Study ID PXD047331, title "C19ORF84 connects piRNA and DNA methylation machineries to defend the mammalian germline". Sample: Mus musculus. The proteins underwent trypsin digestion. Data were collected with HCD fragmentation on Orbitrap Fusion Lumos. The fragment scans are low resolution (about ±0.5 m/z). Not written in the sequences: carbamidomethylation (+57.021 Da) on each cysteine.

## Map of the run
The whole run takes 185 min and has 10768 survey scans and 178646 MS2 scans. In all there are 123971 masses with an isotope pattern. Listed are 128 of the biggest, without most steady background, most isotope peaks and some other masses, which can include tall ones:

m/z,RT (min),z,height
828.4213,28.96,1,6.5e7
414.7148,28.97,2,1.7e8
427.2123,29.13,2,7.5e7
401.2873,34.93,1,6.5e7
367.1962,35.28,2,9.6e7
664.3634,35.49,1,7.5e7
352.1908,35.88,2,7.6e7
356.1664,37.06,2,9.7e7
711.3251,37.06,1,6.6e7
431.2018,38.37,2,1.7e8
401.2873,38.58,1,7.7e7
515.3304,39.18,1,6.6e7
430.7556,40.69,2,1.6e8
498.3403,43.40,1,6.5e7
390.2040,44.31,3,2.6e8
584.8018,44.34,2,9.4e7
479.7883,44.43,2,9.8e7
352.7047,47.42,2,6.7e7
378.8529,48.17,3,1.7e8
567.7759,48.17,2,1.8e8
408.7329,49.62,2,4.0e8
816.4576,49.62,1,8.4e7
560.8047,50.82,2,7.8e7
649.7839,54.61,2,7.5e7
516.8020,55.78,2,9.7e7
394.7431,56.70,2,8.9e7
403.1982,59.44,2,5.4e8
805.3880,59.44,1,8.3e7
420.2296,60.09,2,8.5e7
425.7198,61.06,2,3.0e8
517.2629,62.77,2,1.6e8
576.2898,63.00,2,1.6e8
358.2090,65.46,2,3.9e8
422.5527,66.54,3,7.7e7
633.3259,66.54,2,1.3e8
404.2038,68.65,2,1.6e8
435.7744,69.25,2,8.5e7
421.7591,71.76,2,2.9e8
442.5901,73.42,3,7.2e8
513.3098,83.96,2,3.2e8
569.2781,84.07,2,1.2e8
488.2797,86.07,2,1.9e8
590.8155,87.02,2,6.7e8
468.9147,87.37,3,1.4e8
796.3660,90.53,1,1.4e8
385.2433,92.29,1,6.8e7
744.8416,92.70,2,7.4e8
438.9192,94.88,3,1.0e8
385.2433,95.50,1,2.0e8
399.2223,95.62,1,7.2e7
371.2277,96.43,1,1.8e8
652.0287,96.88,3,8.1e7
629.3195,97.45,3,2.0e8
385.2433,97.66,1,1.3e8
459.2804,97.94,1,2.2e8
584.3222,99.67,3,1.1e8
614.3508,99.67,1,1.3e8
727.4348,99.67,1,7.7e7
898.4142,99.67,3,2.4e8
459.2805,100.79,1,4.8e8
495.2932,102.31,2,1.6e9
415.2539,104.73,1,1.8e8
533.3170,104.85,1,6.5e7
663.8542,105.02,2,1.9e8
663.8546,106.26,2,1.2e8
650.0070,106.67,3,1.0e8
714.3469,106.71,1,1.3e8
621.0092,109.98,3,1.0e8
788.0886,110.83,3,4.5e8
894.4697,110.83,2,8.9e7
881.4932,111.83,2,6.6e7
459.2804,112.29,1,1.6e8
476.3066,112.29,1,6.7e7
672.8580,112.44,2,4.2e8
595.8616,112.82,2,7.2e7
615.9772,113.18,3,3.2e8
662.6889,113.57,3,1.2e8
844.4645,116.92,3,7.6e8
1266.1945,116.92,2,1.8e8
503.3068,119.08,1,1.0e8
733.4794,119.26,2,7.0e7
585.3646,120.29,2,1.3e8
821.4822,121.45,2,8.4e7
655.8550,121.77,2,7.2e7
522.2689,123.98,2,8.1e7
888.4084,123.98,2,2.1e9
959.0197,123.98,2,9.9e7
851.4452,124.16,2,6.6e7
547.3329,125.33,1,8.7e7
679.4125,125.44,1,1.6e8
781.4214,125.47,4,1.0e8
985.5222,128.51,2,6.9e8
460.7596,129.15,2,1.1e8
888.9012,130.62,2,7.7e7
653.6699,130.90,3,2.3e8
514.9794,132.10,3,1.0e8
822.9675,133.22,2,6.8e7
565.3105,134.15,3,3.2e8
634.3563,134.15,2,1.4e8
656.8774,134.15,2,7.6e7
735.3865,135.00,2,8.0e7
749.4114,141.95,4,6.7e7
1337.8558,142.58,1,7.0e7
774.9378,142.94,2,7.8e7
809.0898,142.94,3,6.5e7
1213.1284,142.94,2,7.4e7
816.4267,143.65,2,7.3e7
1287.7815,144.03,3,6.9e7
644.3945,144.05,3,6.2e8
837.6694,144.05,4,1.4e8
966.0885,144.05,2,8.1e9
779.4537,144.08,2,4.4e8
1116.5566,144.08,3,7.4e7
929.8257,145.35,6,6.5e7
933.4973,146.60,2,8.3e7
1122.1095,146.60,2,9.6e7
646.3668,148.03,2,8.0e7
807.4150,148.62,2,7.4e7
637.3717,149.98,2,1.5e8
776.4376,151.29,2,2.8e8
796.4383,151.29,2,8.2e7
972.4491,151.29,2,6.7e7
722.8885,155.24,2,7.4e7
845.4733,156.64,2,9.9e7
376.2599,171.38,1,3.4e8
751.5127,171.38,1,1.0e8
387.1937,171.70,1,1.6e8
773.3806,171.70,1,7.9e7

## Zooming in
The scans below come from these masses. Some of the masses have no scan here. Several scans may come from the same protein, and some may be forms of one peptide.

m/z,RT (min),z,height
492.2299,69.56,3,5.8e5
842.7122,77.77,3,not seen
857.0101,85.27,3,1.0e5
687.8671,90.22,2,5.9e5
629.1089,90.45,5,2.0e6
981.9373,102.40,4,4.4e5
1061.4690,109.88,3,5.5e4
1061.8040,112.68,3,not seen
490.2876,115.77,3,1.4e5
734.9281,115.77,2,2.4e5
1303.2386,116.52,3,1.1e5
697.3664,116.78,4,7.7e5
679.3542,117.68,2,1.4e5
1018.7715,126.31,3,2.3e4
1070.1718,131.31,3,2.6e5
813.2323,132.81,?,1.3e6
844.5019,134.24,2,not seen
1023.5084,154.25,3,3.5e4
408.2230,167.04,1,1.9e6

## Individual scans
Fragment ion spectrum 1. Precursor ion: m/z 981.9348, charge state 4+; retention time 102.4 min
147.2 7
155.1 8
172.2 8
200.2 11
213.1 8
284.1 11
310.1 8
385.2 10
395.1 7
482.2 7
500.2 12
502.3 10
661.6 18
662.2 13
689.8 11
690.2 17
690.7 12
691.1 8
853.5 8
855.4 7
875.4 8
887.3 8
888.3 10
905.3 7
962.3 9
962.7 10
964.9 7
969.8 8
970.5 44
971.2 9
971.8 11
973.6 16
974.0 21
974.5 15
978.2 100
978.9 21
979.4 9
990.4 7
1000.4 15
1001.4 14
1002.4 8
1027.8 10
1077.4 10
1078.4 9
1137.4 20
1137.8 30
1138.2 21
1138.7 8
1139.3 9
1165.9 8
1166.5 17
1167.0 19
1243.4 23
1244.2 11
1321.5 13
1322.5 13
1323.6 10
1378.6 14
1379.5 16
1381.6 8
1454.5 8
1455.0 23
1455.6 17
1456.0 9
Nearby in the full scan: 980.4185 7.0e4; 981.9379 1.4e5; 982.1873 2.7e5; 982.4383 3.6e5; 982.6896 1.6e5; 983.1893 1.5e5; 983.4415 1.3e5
Annotated peaks: 147.2: y1 +K, 284.1: y2 +H, 385.2: y3 +T, 875.4: y7, 990.4: y8 +D, 1077.4: y9 +S, 1321.5: y11 +PF, 661.6: y11++, 1378.6: y12 +G, 689.8: y12++, 969.8: y26+++, 200.2: b2 +QA, 905.3: b9, 500.2: b5-NH3, 887.3: b9-H2O, 888.3: b9-NH3, 1000.4: b10-H2O, 172.2: a2, 1322.5: y11 M+1
Rank 1: QATESPAYGIPLKDGSEQTDEEAEGPFSDDEM[Oxidation]VTHK - 0.90
Source protein: Receptor expression-enhancing protein 3 (Reep3, Q99KK1)

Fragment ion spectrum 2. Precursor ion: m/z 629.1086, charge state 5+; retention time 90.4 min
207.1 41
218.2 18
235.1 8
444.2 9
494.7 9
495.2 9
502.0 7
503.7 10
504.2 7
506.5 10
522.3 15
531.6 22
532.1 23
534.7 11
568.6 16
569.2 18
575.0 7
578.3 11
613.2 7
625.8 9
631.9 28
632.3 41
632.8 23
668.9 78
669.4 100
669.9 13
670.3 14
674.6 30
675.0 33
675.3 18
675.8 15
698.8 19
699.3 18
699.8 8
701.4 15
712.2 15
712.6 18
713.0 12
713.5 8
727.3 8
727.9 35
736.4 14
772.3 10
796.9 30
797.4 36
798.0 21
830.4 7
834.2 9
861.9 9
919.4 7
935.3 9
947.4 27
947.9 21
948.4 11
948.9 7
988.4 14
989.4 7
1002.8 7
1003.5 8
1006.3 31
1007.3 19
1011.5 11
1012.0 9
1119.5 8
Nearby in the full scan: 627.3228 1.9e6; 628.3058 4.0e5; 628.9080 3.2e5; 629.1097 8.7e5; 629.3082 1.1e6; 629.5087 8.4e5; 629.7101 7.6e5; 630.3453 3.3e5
Annotated peaks: 218.2: y2 +AK, 444.2: y4 +PE, 797.4: y14++, 575.0: y15+++ +E, 919.4: y16++ +D, 613.2: y16+++, 947.4: y17++ +G, 632.3: y17+++, 1011.5: y18++ +Q, 675.0: y18+++, 712.6: y19+++ +I, 235.1: b2 +SF, 834.2: b7, 935.3: b8 +T, 1006.3: b9 +A, 503.7: b9++, 1119.5: b10 +I, 988.4: b9-H2O, 207.1: a2, 578.3: a5, 989.4: b9-H2O M+1, 1007.3: b9 M+1
Rank 1: SFSM[Oxidation]HDLTAIQGDEPVGHRPYQTLPEAK selected as M+1 - 0.85 or another sequence or form - 0.15
Source protein: Receptor expression-enhancing protein 3 (Reep3, Q99KK1)

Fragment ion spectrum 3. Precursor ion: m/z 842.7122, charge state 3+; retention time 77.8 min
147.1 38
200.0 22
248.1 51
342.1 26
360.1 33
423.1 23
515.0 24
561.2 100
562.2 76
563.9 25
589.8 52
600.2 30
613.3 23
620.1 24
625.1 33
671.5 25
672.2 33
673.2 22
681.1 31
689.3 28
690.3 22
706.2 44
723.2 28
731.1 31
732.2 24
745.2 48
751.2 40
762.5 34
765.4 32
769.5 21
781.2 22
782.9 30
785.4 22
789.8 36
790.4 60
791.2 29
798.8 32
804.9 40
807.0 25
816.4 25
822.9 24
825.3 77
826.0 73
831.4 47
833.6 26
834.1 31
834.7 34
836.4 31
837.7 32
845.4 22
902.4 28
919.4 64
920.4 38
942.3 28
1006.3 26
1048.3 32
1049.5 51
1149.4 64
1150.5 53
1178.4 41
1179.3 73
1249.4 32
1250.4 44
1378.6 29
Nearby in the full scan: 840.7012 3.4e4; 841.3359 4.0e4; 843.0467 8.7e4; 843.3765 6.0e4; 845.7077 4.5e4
Annotated peaks: 147.1: y1 +K, 248.1: y2 +T, 561.2: y5 +PSE, 689.3: y6 +Q, 790.4: y7 +T, 919.4: y8 +E, 1048.3: y9 +E, 1149.4: y10 +T, 825.3: y15++, 1006.3: b8, 1178.4: b10 +GD, 589.8: b10++, 1249.4: b11 +A, 625.1: b11++, 902.4: y8-NH3, 723.2: y13-H2O++, 816.4: y15-H2O++, 791.2: y7 M+1, 920.4: y8 M+1, 1150.5: y10 M+1
Rank 1: KPFM[Oxidation]LDEEGDAQTEETQPSETK - 0.99
Source protein: Eukaryotic translation initiation factor 2 subunit 2 (Eif2s2, Q99L45)

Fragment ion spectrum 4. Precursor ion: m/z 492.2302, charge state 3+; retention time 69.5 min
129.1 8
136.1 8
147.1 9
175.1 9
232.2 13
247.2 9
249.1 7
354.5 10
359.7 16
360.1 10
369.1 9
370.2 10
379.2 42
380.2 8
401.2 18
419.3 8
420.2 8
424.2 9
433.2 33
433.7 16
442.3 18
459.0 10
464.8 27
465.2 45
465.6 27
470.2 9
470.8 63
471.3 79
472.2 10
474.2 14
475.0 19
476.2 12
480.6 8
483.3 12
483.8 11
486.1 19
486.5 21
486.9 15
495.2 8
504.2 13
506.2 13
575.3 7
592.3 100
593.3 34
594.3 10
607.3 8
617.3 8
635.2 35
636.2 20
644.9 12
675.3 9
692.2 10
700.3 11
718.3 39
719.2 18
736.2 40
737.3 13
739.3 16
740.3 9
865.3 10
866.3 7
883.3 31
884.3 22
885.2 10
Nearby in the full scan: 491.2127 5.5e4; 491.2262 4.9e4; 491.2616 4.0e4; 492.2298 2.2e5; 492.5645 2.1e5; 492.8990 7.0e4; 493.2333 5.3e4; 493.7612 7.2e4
Annotated peaks: 175.1: y1 +R, 232.2: y2 +G, 379.2: y3 +F, 247.2: y4++ +N, 592.3: y5 +V, 739.3: y6 +M[Oxidation], 370.2: y6++, 506.2: b4, 635.2: b5 +E, 736.2: b6 +T, 369.1: b6++, 883.3: b7 +M[Oxidation], 442.3: b7++, 575.3: y5-NH3, 617.3: b5-H2O, 718.3: b6-H2O, 359.7: b6-H2O++, 433.2: b7-H2O++, 607.3: a5, 486.5: prec-H2O+++, 136.1: immonium Y, 380.2: y3 M+1, 593.3: y5 M+1, 719.2: b6-H2O M+1, 737.3: b6 M+1, 740.3: y6 M+1, 884.3: b7 M+1
Rank 1: ERGYETM[Oxidation]VNFGR - 0.99
Source protein: Receptor expression-enhancing protein 3 (Reep3, Q99KK1)

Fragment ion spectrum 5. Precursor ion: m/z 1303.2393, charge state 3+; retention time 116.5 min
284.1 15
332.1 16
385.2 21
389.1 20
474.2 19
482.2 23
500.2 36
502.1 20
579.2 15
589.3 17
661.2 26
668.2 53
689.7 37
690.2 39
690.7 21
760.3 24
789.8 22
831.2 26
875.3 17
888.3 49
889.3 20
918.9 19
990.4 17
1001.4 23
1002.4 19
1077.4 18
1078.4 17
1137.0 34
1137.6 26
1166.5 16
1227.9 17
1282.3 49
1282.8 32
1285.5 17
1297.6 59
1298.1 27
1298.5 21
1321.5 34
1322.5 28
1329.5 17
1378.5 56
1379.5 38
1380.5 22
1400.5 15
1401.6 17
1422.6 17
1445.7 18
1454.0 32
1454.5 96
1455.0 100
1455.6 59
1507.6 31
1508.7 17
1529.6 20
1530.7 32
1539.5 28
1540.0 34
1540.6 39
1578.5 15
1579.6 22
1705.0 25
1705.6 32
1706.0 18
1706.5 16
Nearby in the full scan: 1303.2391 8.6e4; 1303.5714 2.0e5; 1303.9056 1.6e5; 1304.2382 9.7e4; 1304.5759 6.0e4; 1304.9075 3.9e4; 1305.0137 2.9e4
Compared with scan 1, the neutral mass is about 17.01 Da lighter. The peaks in common include that scan's y2, y3, y7, y8, y9, y11, y12 and y12++. Shifted by that mass: that scan's b9 to 888.3.
Annotated peaks: 284.1: y2 +HK, 385.2: y3 +T, 760.3: y6 +EM[Oxidation]V, 875.3: y7 +D, 990.4: y8 +D, 1077.4: y9 +S, 1321.5: y11 +PF, 1378.5: y12 +G, 690.2: y12++, 1507.6: y13 +E, 789.8: y14++ +A, 918.9: y16++ +EE, 1227.9: y22++, 1454.5: y26++, 1539.5: y28++ +GI, 1705.0: y31++ +PAY, 1137.0: y31+++, 500.2: b5, 668.2: b7 +PA, 831.2: b8 +Y, 888.3: b9 +G, 1001.4: b10 +I, 482.2: b5-H2O, 579.2: b6-H2O, 1297.6: prec-H2O+++, 889.3: b9 M+1, 1322.5: y11 M+1, 1379.5: y12 M+1, 1508.7: y13 M+1
Rank 1: [Gln->pyro-Glu]-QATESPAYGIPLKDGSEQTDEEAEGPFSDDEM[Oxidation]VTHK - 0.99
Source protein: Receptor expression-enhancing protein 3 (Reep3, Q99KK1)

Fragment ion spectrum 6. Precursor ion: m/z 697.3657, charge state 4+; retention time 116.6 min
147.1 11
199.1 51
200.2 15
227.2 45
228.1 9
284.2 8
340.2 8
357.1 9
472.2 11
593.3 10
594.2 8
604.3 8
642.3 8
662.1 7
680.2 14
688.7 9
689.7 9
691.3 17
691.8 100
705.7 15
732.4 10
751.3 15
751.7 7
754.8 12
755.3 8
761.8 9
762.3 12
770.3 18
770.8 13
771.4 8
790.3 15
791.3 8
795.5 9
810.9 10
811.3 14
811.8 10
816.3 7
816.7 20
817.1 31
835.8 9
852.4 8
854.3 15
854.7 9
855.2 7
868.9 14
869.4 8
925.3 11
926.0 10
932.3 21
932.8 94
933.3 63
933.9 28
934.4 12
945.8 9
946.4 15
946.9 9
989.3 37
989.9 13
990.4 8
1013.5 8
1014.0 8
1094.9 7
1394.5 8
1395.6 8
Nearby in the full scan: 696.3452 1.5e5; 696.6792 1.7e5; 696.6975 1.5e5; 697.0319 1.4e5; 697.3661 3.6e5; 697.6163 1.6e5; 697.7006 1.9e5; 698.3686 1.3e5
Annotated peaks: 147.1: y1 +K, 989.3: y9, 705.7: y12++ +EQY, 762.3: y13++ +L, 835.8: y14++ +M[Oxidation], 1013.5: y18++, 732.4: y20+++ +PA, 751.3: y21+++ +G, 816.7: y23+++ +PV, 854.3: y24+++ +L, 227.2: b2 +LI, 340.2: b3 +L, 593.3: b6 +PVG, 689.7: b14++, 199.1: a2
Rank 1: LILPVGPAGGNQM[Oxidation]LEQYDKLQDGSVK - 0.90
Source protein: Protein-L-isoaspartate(D-aspartate) O-methyltransferase (Pcmt1, P23506)

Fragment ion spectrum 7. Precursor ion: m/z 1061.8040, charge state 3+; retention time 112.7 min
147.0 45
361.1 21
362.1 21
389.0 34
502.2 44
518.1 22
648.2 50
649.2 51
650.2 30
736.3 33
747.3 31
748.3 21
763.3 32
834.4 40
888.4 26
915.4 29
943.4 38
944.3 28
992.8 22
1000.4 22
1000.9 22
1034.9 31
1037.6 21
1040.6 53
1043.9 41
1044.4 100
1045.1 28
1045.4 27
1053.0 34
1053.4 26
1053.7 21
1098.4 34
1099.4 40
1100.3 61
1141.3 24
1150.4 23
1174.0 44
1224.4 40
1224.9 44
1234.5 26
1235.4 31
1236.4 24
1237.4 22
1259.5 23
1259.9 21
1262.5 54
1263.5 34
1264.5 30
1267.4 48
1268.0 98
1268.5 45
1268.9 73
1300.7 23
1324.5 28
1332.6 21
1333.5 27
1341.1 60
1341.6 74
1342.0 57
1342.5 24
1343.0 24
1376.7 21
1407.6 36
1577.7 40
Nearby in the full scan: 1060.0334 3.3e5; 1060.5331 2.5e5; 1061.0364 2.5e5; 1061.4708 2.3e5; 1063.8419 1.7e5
Annotated peaks: 147.0: y1 +K, 362.1: y3 +SK, 648.2: y6 +GND, 763.3: y7 +N[Deamidated], 834.4: y8 +A, 1150.4: y12, 1324.5: y14 +SS, 915.4: y18++, 943.4: y19++ +G, 1000.4: y20++ +N, 1044.4: y21++ +S, 1174.0: y23++ +CV, 1224.4: y24++ +T, 1267.4: y25++ +S, 1341.6: y26++ +F, 389.0: b4, 502.2: b5 +L, 649.2: b6 +F, 888.4: y9-NH3, 361.1: a4, 736.3: b7 or y15++, 1332.6: y26-NH3++ or y26-H2O++
Rank 1: GSDELFSTCVSNGPFIM[Oxidation]SSSASAAN[Deamidated]GNDSKK selected as M+1 - 0.85 or another sequence or form - 0.15
Source protein: Polypyrimidine tract-binding protein 1 (Ptbp1, P17225)

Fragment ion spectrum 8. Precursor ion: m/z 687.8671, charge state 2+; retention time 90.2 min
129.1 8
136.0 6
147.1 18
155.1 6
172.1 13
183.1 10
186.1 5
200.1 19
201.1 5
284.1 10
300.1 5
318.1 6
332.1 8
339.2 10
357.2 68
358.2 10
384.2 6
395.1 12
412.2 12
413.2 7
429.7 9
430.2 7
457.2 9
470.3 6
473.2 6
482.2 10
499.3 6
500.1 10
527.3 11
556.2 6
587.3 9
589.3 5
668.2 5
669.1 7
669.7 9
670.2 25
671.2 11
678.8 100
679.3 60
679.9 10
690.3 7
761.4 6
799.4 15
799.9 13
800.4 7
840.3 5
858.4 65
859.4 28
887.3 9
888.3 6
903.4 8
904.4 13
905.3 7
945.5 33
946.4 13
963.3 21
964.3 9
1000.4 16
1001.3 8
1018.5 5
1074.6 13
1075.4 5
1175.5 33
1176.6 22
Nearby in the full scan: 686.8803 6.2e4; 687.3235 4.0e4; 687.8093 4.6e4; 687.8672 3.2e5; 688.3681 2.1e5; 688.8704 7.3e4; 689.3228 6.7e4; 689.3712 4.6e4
Compared with scan 1, this peptide measures about 2549.99 Da lighter. Shared peaks include that scan's b2, b9 and y1.
Annotated peaks: 147.1: y1 +K, 357.2: y3 +PL, 470.3: y4 +I, 527.3: y5 +G, 690.3: y6 +Y, 761.4: y7 +A, 858.4: y8 +P, 429.7: y8++, 945.5: y9 +S, 473.2: y9++, 1074.6: y10 +E, 1175.5: y11 +T, 200.1: b2 +QA, 430.2: b4 +TE, 905.3: b9, 1018.5: b10 +I, 129.1: y1-H2O, 339.2: y3-H2O, 183.1: b2-NH3, 284.1: b3-NH3, 412.2: b4-H2O, 499.3: b5-H2O, 500.1: b5-NH3, 668.2: b7-NH3, 887.3: b9-H2O, 1000.4: b10-H2O, 172.1: a2, 678.8: prec-H2O++, 136.0: immonium Y, 358.2: y3 M+1, 859.4: y8 M+1, 946.4: y9 M+1, 1001.3: b10-H2O M+1, 1075.4: y10 M+1, 1176.6: y11 M+1
Rank 1: QATESPAYGIPLK - 0.99
Source protein: Receptor expression-enhancing protein 3 (Reep3, Q99KK1)

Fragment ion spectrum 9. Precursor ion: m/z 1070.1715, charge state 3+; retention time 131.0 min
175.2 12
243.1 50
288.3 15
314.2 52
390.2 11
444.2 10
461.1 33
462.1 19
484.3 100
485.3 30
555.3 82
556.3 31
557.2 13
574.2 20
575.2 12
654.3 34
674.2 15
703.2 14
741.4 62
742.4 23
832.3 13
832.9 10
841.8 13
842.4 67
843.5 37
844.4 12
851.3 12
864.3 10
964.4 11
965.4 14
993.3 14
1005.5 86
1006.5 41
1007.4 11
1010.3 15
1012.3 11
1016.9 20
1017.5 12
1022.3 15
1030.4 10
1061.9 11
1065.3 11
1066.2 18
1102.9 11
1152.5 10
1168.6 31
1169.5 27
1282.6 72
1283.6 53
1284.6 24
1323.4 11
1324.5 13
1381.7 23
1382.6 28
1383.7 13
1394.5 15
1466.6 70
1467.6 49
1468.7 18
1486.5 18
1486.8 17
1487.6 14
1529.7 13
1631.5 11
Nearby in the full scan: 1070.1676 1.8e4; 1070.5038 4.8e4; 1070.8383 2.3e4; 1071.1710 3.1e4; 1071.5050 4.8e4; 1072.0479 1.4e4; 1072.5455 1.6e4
Annotated peaks: 175.2: y1 +R, 288.3: y2 +L, 484.3: y4 +PV, 555.3: y5 +A, 654.3: y6 +V, 741.4: y7 +S, 842.4: y8 +T, 1005.5: y9 +Y, 1168.6: y10 +Y, 1282.6: y11 +N, 1381.7: y12 +V, 314.2: b3 +NQA, 461.1: b4 +F, 574.2: b5 +I, 703.2: b6 +E, 964.4: b8 +M[Oxidation]N, 1065.3: b9 +T, 1323.4: b11 +EE, 1394.5: b12 +A, 1102.9: b19++, 444.2: b4-NH3, 243.1: b2 or y4++, 485.3: y4 M+1, 556.3: y5 M+1, 742.4: y7 M+1, 843.5: y8 M+1, 1006.5: y9 M+1, 1169.5: y10 M+1, 1283.6: y11 M+1
Rank 1: NQAFIEM[Oxidation]NTEEAANTM[Oxidation]VNYYTSVAPVLR - 0.99
Source protein: Polypyrimidine tract-binding protein 1 (Ptbp1, P17225)

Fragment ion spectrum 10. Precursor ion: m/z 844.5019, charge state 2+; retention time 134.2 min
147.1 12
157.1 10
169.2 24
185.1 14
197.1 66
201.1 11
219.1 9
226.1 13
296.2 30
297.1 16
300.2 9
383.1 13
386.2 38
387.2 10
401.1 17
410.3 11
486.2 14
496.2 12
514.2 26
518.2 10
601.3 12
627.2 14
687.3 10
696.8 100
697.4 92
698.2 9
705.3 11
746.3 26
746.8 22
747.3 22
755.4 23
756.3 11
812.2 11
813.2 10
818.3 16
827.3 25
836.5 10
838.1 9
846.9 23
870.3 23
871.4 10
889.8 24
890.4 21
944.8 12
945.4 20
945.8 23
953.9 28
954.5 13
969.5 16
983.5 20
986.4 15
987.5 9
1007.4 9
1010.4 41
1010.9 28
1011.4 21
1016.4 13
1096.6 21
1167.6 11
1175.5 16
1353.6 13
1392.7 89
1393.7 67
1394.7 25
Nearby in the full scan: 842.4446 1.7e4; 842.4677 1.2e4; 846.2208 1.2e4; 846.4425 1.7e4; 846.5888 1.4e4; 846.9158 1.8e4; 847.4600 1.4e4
Annotated peaks: 386.2: y4, 514.2: y5 +K, 627.2: y6 +L, 755.4: y7 +Q, 870.3: y8 +D, 983.5: y9 +I, 1096.6: y10 +L, 1167.6: y11 +A, 1392.7: y13 +PQ, 696.8: y13++, 746.3: y14++ +V, 197.1: b2 +PV, 296.2: b3 +V, 705.3: b7, 157.1: y1-H2O, 496.2: y5-H2O, 687.3: b7-H2O, 169.2: a2, 387.2: y4 M+1, 756.3: y7 M+1, 871.4: y8 M+1, 1393.7: y13 M+1
Rank 1: PVVPQALIDQLKPGGR - 0.90
Source protein: Protein-L-isoaspartate(D-aspartate) O-methyltransferase (Pcmt1, P23506)

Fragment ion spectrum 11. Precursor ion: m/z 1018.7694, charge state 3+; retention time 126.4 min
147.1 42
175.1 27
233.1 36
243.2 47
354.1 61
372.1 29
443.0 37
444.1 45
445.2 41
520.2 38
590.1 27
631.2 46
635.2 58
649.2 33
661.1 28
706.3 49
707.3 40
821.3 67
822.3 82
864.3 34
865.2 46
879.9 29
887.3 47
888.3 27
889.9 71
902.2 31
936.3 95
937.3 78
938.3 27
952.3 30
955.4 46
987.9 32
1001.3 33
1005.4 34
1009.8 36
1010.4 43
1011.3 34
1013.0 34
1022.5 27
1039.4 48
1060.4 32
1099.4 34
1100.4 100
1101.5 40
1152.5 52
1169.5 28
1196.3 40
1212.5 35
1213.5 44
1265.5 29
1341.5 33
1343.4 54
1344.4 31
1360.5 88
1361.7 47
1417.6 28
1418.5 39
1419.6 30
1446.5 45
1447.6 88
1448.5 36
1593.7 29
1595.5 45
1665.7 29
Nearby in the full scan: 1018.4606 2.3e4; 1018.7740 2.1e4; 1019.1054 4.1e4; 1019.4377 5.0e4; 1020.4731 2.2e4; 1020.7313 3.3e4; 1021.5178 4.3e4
Annotated peaks: 147.1: y1 +K, 175.1: y3++ +DS, 520.2: y5 +GN, 635.2: y6 +N[Deamidated], 706.3: y7 +A, 864.3: y9 +SA, 1022.5: y11 +SA, 1196.3: y13 +SS, 1343.4: y14 +M[Oxidation], 879.9: y18++, 936.3: y19++ +N, 649.2: b6, 1060.4: b20++, 372.1: b4-NH3, 631.2: b6-H2O, 1013.0: prec-H2O+++, 1344.4: y14 M+1
Rank 1: GSDELFSTCVSNGPFIM[Oxidation]SSSASAAN[Deamidated]GNDSK - 0.85 or another sequence or form - 0.15
Source protein: Polypyrimidine tract-binding protein 1 (Ptbp1, P17225)

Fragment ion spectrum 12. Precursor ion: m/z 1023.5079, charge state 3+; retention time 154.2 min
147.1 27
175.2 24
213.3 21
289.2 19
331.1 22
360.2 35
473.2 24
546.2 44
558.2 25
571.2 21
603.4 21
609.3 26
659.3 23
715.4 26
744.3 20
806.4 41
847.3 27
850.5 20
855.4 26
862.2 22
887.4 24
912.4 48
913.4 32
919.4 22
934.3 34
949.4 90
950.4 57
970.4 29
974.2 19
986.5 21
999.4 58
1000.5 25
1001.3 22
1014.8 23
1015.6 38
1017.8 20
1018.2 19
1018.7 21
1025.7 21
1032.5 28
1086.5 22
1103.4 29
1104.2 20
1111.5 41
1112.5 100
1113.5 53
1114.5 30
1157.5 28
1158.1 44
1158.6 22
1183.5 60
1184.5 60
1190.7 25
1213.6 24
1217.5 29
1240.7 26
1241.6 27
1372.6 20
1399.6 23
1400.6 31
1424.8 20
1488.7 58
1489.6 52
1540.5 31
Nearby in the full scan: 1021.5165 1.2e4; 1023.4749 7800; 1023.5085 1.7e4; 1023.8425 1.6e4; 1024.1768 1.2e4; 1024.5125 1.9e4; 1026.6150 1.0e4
Annotated peaks: 175.2: y1 +R, 473.2: y4 +NAI, 715.4: y6 +NQ, 949.4: y8 +SF, 1112.5: y9 +Y, 1183.5: y10 +A, 331.1: b3 +TND, 1032.5: b9, 1103.4: b10 +A, 558.2: b5-NH3, 659.3: b6-NH3, 1086.5: b10-NH3, 1399.6: b13-NH3, 934.3: b18-H2O++, 1017.8: prec-H2O+++, 950.4: y8 M+1, 1113.5: y9 M+1
Rank 1: TNDPFTQEVALVTLGNNAAYSFNQNAIR - 0.90
Source protein: Armadillo repeat-containing X-linked protein 1 (Armcx1, Q9CX83)

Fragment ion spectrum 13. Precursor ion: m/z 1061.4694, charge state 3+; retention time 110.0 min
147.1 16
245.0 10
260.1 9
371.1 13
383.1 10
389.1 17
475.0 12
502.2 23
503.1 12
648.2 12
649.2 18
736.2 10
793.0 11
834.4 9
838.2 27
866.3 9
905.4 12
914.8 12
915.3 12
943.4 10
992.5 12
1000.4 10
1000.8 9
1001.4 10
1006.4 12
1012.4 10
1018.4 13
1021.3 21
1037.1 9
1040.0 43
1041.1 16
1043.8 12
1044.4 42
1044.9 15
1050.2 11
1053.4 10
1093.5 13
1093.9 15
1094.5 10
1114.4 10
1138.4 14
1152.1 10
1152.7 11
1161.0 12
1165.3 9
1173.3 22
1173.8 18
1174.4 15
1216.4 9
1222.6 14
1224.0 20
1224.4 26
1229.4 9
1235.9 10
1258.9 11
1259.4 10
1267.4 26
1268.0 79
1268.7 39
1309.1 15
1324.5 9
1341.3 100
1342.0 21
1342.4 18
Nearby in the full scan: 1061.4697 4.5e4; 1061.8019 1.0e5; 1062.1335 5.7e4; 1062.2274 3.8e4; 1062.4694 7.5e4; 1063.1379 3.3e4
Compared with scan 11, this peptide measures about 128.10 Da heavier. Recurring here: scan 11's b6 and y1. Moved by the same mass, divided by the ion's charge: that scan's y5 to 648.2 (y6 here), y7 to 834.4 (y8 here), y9 to 992.5 (y10 here), y13 to 1324.5 (y14 here), y19++ to 1000.4 (y20++ here).
Annotated peaks: 147.1: y1 +K, 648.2: y6, 834.4: y8 +AN[Deamidated], 905.4: y9 +A, 992.5: y10 +S, 1324.5: y14, 793.0: y16++ +IM[Oxidation], 866.3: y17++ +F, 914.8: y18++ +P, 943.4: y19++ +G, 1000.4: y20++ +N, 1044.4: y21++ +S, 1093.9: y22++ +V, 1173.3: y23++ +C, 1224.4: y24++ +T, 1341.3: y26++ +FS, 260.1: b3 +GSD, 389.1: b4 +E, 502.2: b5 +L, 649.2: b6 +F, 371.1: b4-H2O, 736.2: b7 or y15++, 1268.0: b25++ or y25++
Rank 1: GSDELFSTCVSNGPFIM[Oxidation]SSSASAAN[Deamidated]GNDSKK - 0.95
Source protein: Polypyrimidine tract-binding protein 1 (Ptbp1, P17225)

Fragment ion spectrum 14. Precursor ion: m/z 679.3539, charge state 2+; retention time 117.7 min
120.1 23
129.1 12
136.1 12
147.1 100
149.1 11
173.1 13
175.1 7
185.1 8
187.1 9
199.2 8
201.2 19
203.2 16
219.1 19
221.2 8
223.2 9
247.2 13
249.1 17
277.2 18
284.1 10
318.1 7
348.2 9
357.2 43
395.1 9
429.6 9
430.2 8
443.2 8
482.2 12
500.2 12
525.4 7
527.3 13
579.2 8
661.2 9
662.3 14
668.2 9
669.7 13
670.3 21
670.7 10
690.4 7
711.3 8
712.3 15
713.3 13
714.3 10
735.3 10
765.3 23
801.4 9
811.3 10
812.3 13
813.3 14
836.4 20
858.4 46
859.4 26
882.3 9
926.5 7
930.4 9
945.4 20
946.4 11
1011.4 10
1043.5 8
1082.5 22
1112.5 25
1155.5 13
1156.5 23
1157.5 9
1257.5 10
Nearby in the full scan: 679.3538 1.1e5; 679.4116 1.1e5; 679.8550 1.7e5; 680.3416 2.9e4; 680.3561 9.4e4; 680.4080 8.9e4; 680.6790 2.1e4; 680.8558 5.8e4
Relative to scan 8, the neutral mass is about 17.03 Da lighter. Shared peaks include that scan's y1, y3, y5, y6, y8, y8++ and y9.
Annotated peaks: 147.1: y1 +K, 357.2: y3 +PL, 527.3: y5 +GI, 690.4: y6 +Y, 858.4: y8 +PA, 429.6: y8++, 945.4: y9 +S, 284.1: b3 +[Gln->pyro-Glu]-QAT, 500.2: b5 +ES, 668.2: b7 +PA, 129.1: y1-H2O, 395.1: b4-H2O, 482.2: b5-H2O, 579.2: b6-H2O, 813.3: b8-H2O, 670.3: prec-H2O++, 136.1: immonium Y, 859.4: y8 M+1, 946.4: y9 M+1
Rank 1: [Gln->pyro-Glu]-QATESPAYGIPLK - 0.99
Source protein: Receptor expression-enhancing protein 3 (Reep3, Q99KK1)

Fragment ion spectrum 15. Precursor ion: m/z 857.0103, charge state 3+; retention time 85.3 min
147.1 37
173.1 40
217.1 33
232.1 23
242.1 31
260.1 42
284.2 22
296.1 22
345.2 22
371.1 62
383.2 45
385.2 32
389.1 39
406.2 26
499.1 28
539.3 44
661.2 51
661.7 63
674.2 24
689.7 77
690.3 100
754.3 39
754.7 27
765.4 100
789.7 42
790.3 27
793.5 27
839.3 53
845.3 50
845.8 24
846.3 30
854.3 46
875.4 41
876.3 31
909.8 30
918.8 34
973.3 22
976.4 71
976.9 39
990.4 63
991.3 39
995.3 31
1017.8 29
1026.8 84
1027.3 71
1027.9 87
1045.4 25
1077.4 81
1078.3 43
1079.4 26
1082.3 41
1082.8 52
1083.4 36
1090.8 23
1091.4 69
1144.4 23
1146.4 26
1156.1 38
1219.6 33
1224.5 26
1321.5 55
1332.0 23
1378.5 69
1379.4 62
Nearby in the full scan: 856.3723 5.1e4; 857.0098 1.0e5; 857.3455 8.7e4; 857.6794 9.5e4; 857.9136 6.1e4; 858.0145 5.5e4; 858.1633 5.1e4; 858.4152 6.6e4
Compared with scan 1, the neutral mass is about 1355.70 Da lighter. Shared peaks include that scan's y3, y7, y8, y9, y11, y11++, y12 and y12++.
Annotated peaks: 147.1: y1 +K, 284.2: y2 +H, 385.2: y3 +T, 875.4: y7, 990.4: y8 +D, 1077.4: y9 +S, 539.3: y9++, 1224.5: y10 +F, 1321.5: y11 +P, 661.7: y11++, 1378.5: y12 +G, 689.7: y12++, 754.3: y13++ +E, 789.7: y14++ +A, 854.3: y15++ +E, 918.8: y16++ +E, 976.4: y17++ +D, 1026.8: y18++ +T, 1091.4: y19++ +Q, 173.1: b2 +DG, 260.1: b3 +S, 389.1: b4 +E, 909.8: y16-H2O++, 1017.8: y18-H2O++, 1146.4: y20-H2O++, 371.1: b4-H2O, 499.1: b5-H2O, 1045.4: b10-NH3, 232.1: a3, 845.8: y15-NH3++ or y15-H2O++, 973.3: b9-H2O or y8-NH3, 1078.3: y9 M+1, 1379.4: y12 M+1
Rank 1: DGSEQTDEEAEGPFSDDEM[Oxidation]VTHK - 0.99
Source protein: Receptor expression-enhancing protein 3 (Reep3, Q99KK1)

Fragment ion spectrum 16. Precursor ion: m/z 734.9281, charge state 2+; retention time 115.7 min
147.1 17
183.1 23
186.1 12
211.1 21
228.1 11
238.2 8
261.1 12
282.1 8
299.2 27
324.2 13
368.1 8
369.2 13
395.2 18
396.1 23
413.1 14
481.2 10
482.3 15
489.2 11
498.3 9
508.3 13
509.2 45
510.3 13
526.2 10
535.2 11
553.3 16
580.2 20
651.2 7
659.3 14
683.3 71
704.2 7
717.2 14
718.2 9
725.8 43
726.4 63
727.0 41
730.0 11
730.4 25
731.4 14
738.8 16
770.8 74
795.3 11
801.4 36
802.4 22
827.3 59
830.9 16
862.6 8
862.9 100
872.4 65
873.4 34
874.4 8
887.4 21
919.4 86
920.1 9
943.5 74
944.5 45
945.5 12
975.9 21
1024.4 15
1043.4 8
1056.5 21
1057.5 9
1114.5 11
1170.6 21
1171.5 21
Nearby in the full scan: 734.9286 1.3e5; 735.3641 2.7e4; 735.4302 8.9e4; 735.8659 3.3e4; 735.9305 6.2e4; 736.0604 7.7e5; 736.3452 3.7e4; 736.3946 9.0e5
Annotated peaks: 147.1: y1 +K, 489.2: y5, 659.3: y7 +AV, 730.4: y8 +A, 801.4: y9 +A, 872.4: y10 +A, 943.5: y11 +A, 1056.5: y12 +L, 1170.6: y13 +N, 186.1: b2 +QG, 299.2: b3 +L, 413.1: b4 +N, 526.2: b5 +L, 228.1: y2-H2O, 282.1: b3-NH3, 395.2: b4-H2O, 396.1: b4-NH3, 508.3: b5-H2O, 509.2: b5-NH3, 580.2: b6-NH3, 651.2: b7-NH3, 498.3: a5, 725.8: prec-H2O++, 510.3: b5-NH3 M+1, 731.4: y8 M+1, 802.4: y9 M+1, 873.4: y10 M+1, 944.5: y11 M+1, 1057.5: y12 M+1
Rank 1: QGLNLAAAAAVTAAVK - 0.99
Source protein: Receptor expression-enhancing protein 3 (Reep3, Q99KK1)

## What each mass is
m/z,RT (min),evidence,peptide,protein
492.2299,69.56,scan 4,ERGYETM[Oxidation]VNFGR,Reep3
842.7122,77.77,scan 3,KPFM[Oxidation]LDEEGDAQTEETQPSETK,Eif2s2
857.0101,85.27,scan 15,DGSEQTDEEAEGPFSDDEM[Oxidation]VTHK,Reep3
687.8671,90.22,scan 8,QATESPAYGIPLK,Reep3
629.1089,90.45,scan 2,SFSM[Oxidation]HDLTAIQGDEPVGHRPYQTLPEAK selected as M+1,Reep3
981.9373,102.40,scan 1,QATESPAYGIPLKDGSEQTDEEAEGPFSDDEM[Oxidation]VTHK,Reep3
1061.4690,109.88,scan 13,GSDELFSTCVSNGPFIM[Oxidation]SSSASAAN[Deamidated]GNDSKK,Ptbp1
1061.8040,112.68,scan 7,GSDELFSTCVSNGPFIM[Oxidation]SSSASAAN[Deamidated]GNDSKK selected as M+1,Ptbp1
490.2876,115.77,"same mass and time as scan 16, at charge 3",QGLNLAAAAAVTAAVK,Reep3
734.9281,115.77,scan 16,QGLNLAAAAAVTAAVK,Reep3
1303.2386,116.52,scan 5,[Gln->pyro-Glu]-QATESPAYGIPLKDGSEQTDEEAEGPFSDDEM[Oxidation]VTHK,Reep3
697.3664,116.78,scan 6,LILPVGPAGGNQM[Oxidation]LEQYDKLQDGSVK,Pcmt1
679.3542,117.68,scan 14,[Gln->pyro-Glu]-QATESPAYGIPLK,Reep3
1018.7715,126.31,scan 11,GSDELFSTCVSNGPFIM[Oxidation]SSSASAAN[Deamidated]GNDSK,Ptbp1
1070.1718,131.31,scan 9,NQAFIEM[Oxidation]NTEEAANTM[Oxidation]VNYYTSVAPVLR,Ptbp1
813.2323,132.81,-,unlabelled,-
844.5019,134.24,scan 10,PVVPQALIDQLKPGGR,Pcmt1
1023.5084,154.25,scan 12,TNDPFTQEVALVTLGNNAAYSFNQNAIR,Armcx1
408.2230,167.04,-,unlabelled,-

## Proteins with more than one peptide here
- Scans 1, 2, 4, 5, 8, 14, 15 and 16: 6 peptides of Receptor expression-enhancing protein 3 (Reep3, Q99KK1). These scans cover residues 112-139, 150-177 and 182-217 of its 254 residues.
- Scans 6 and 10: 2 peptides of Protein-L-isoaspartate(D-aspartate) O-methyltransferase (Pcmt1, P23506). These scans cover residues 163-204 of its 227 residues.
- Scans 7, 9, 11 and 13: 3 peptides of Polypyrimidine tract-binding protein 1 (Ptbp1, P17225). These scans cover residues 15-45 and 94-121 of its 555 residues.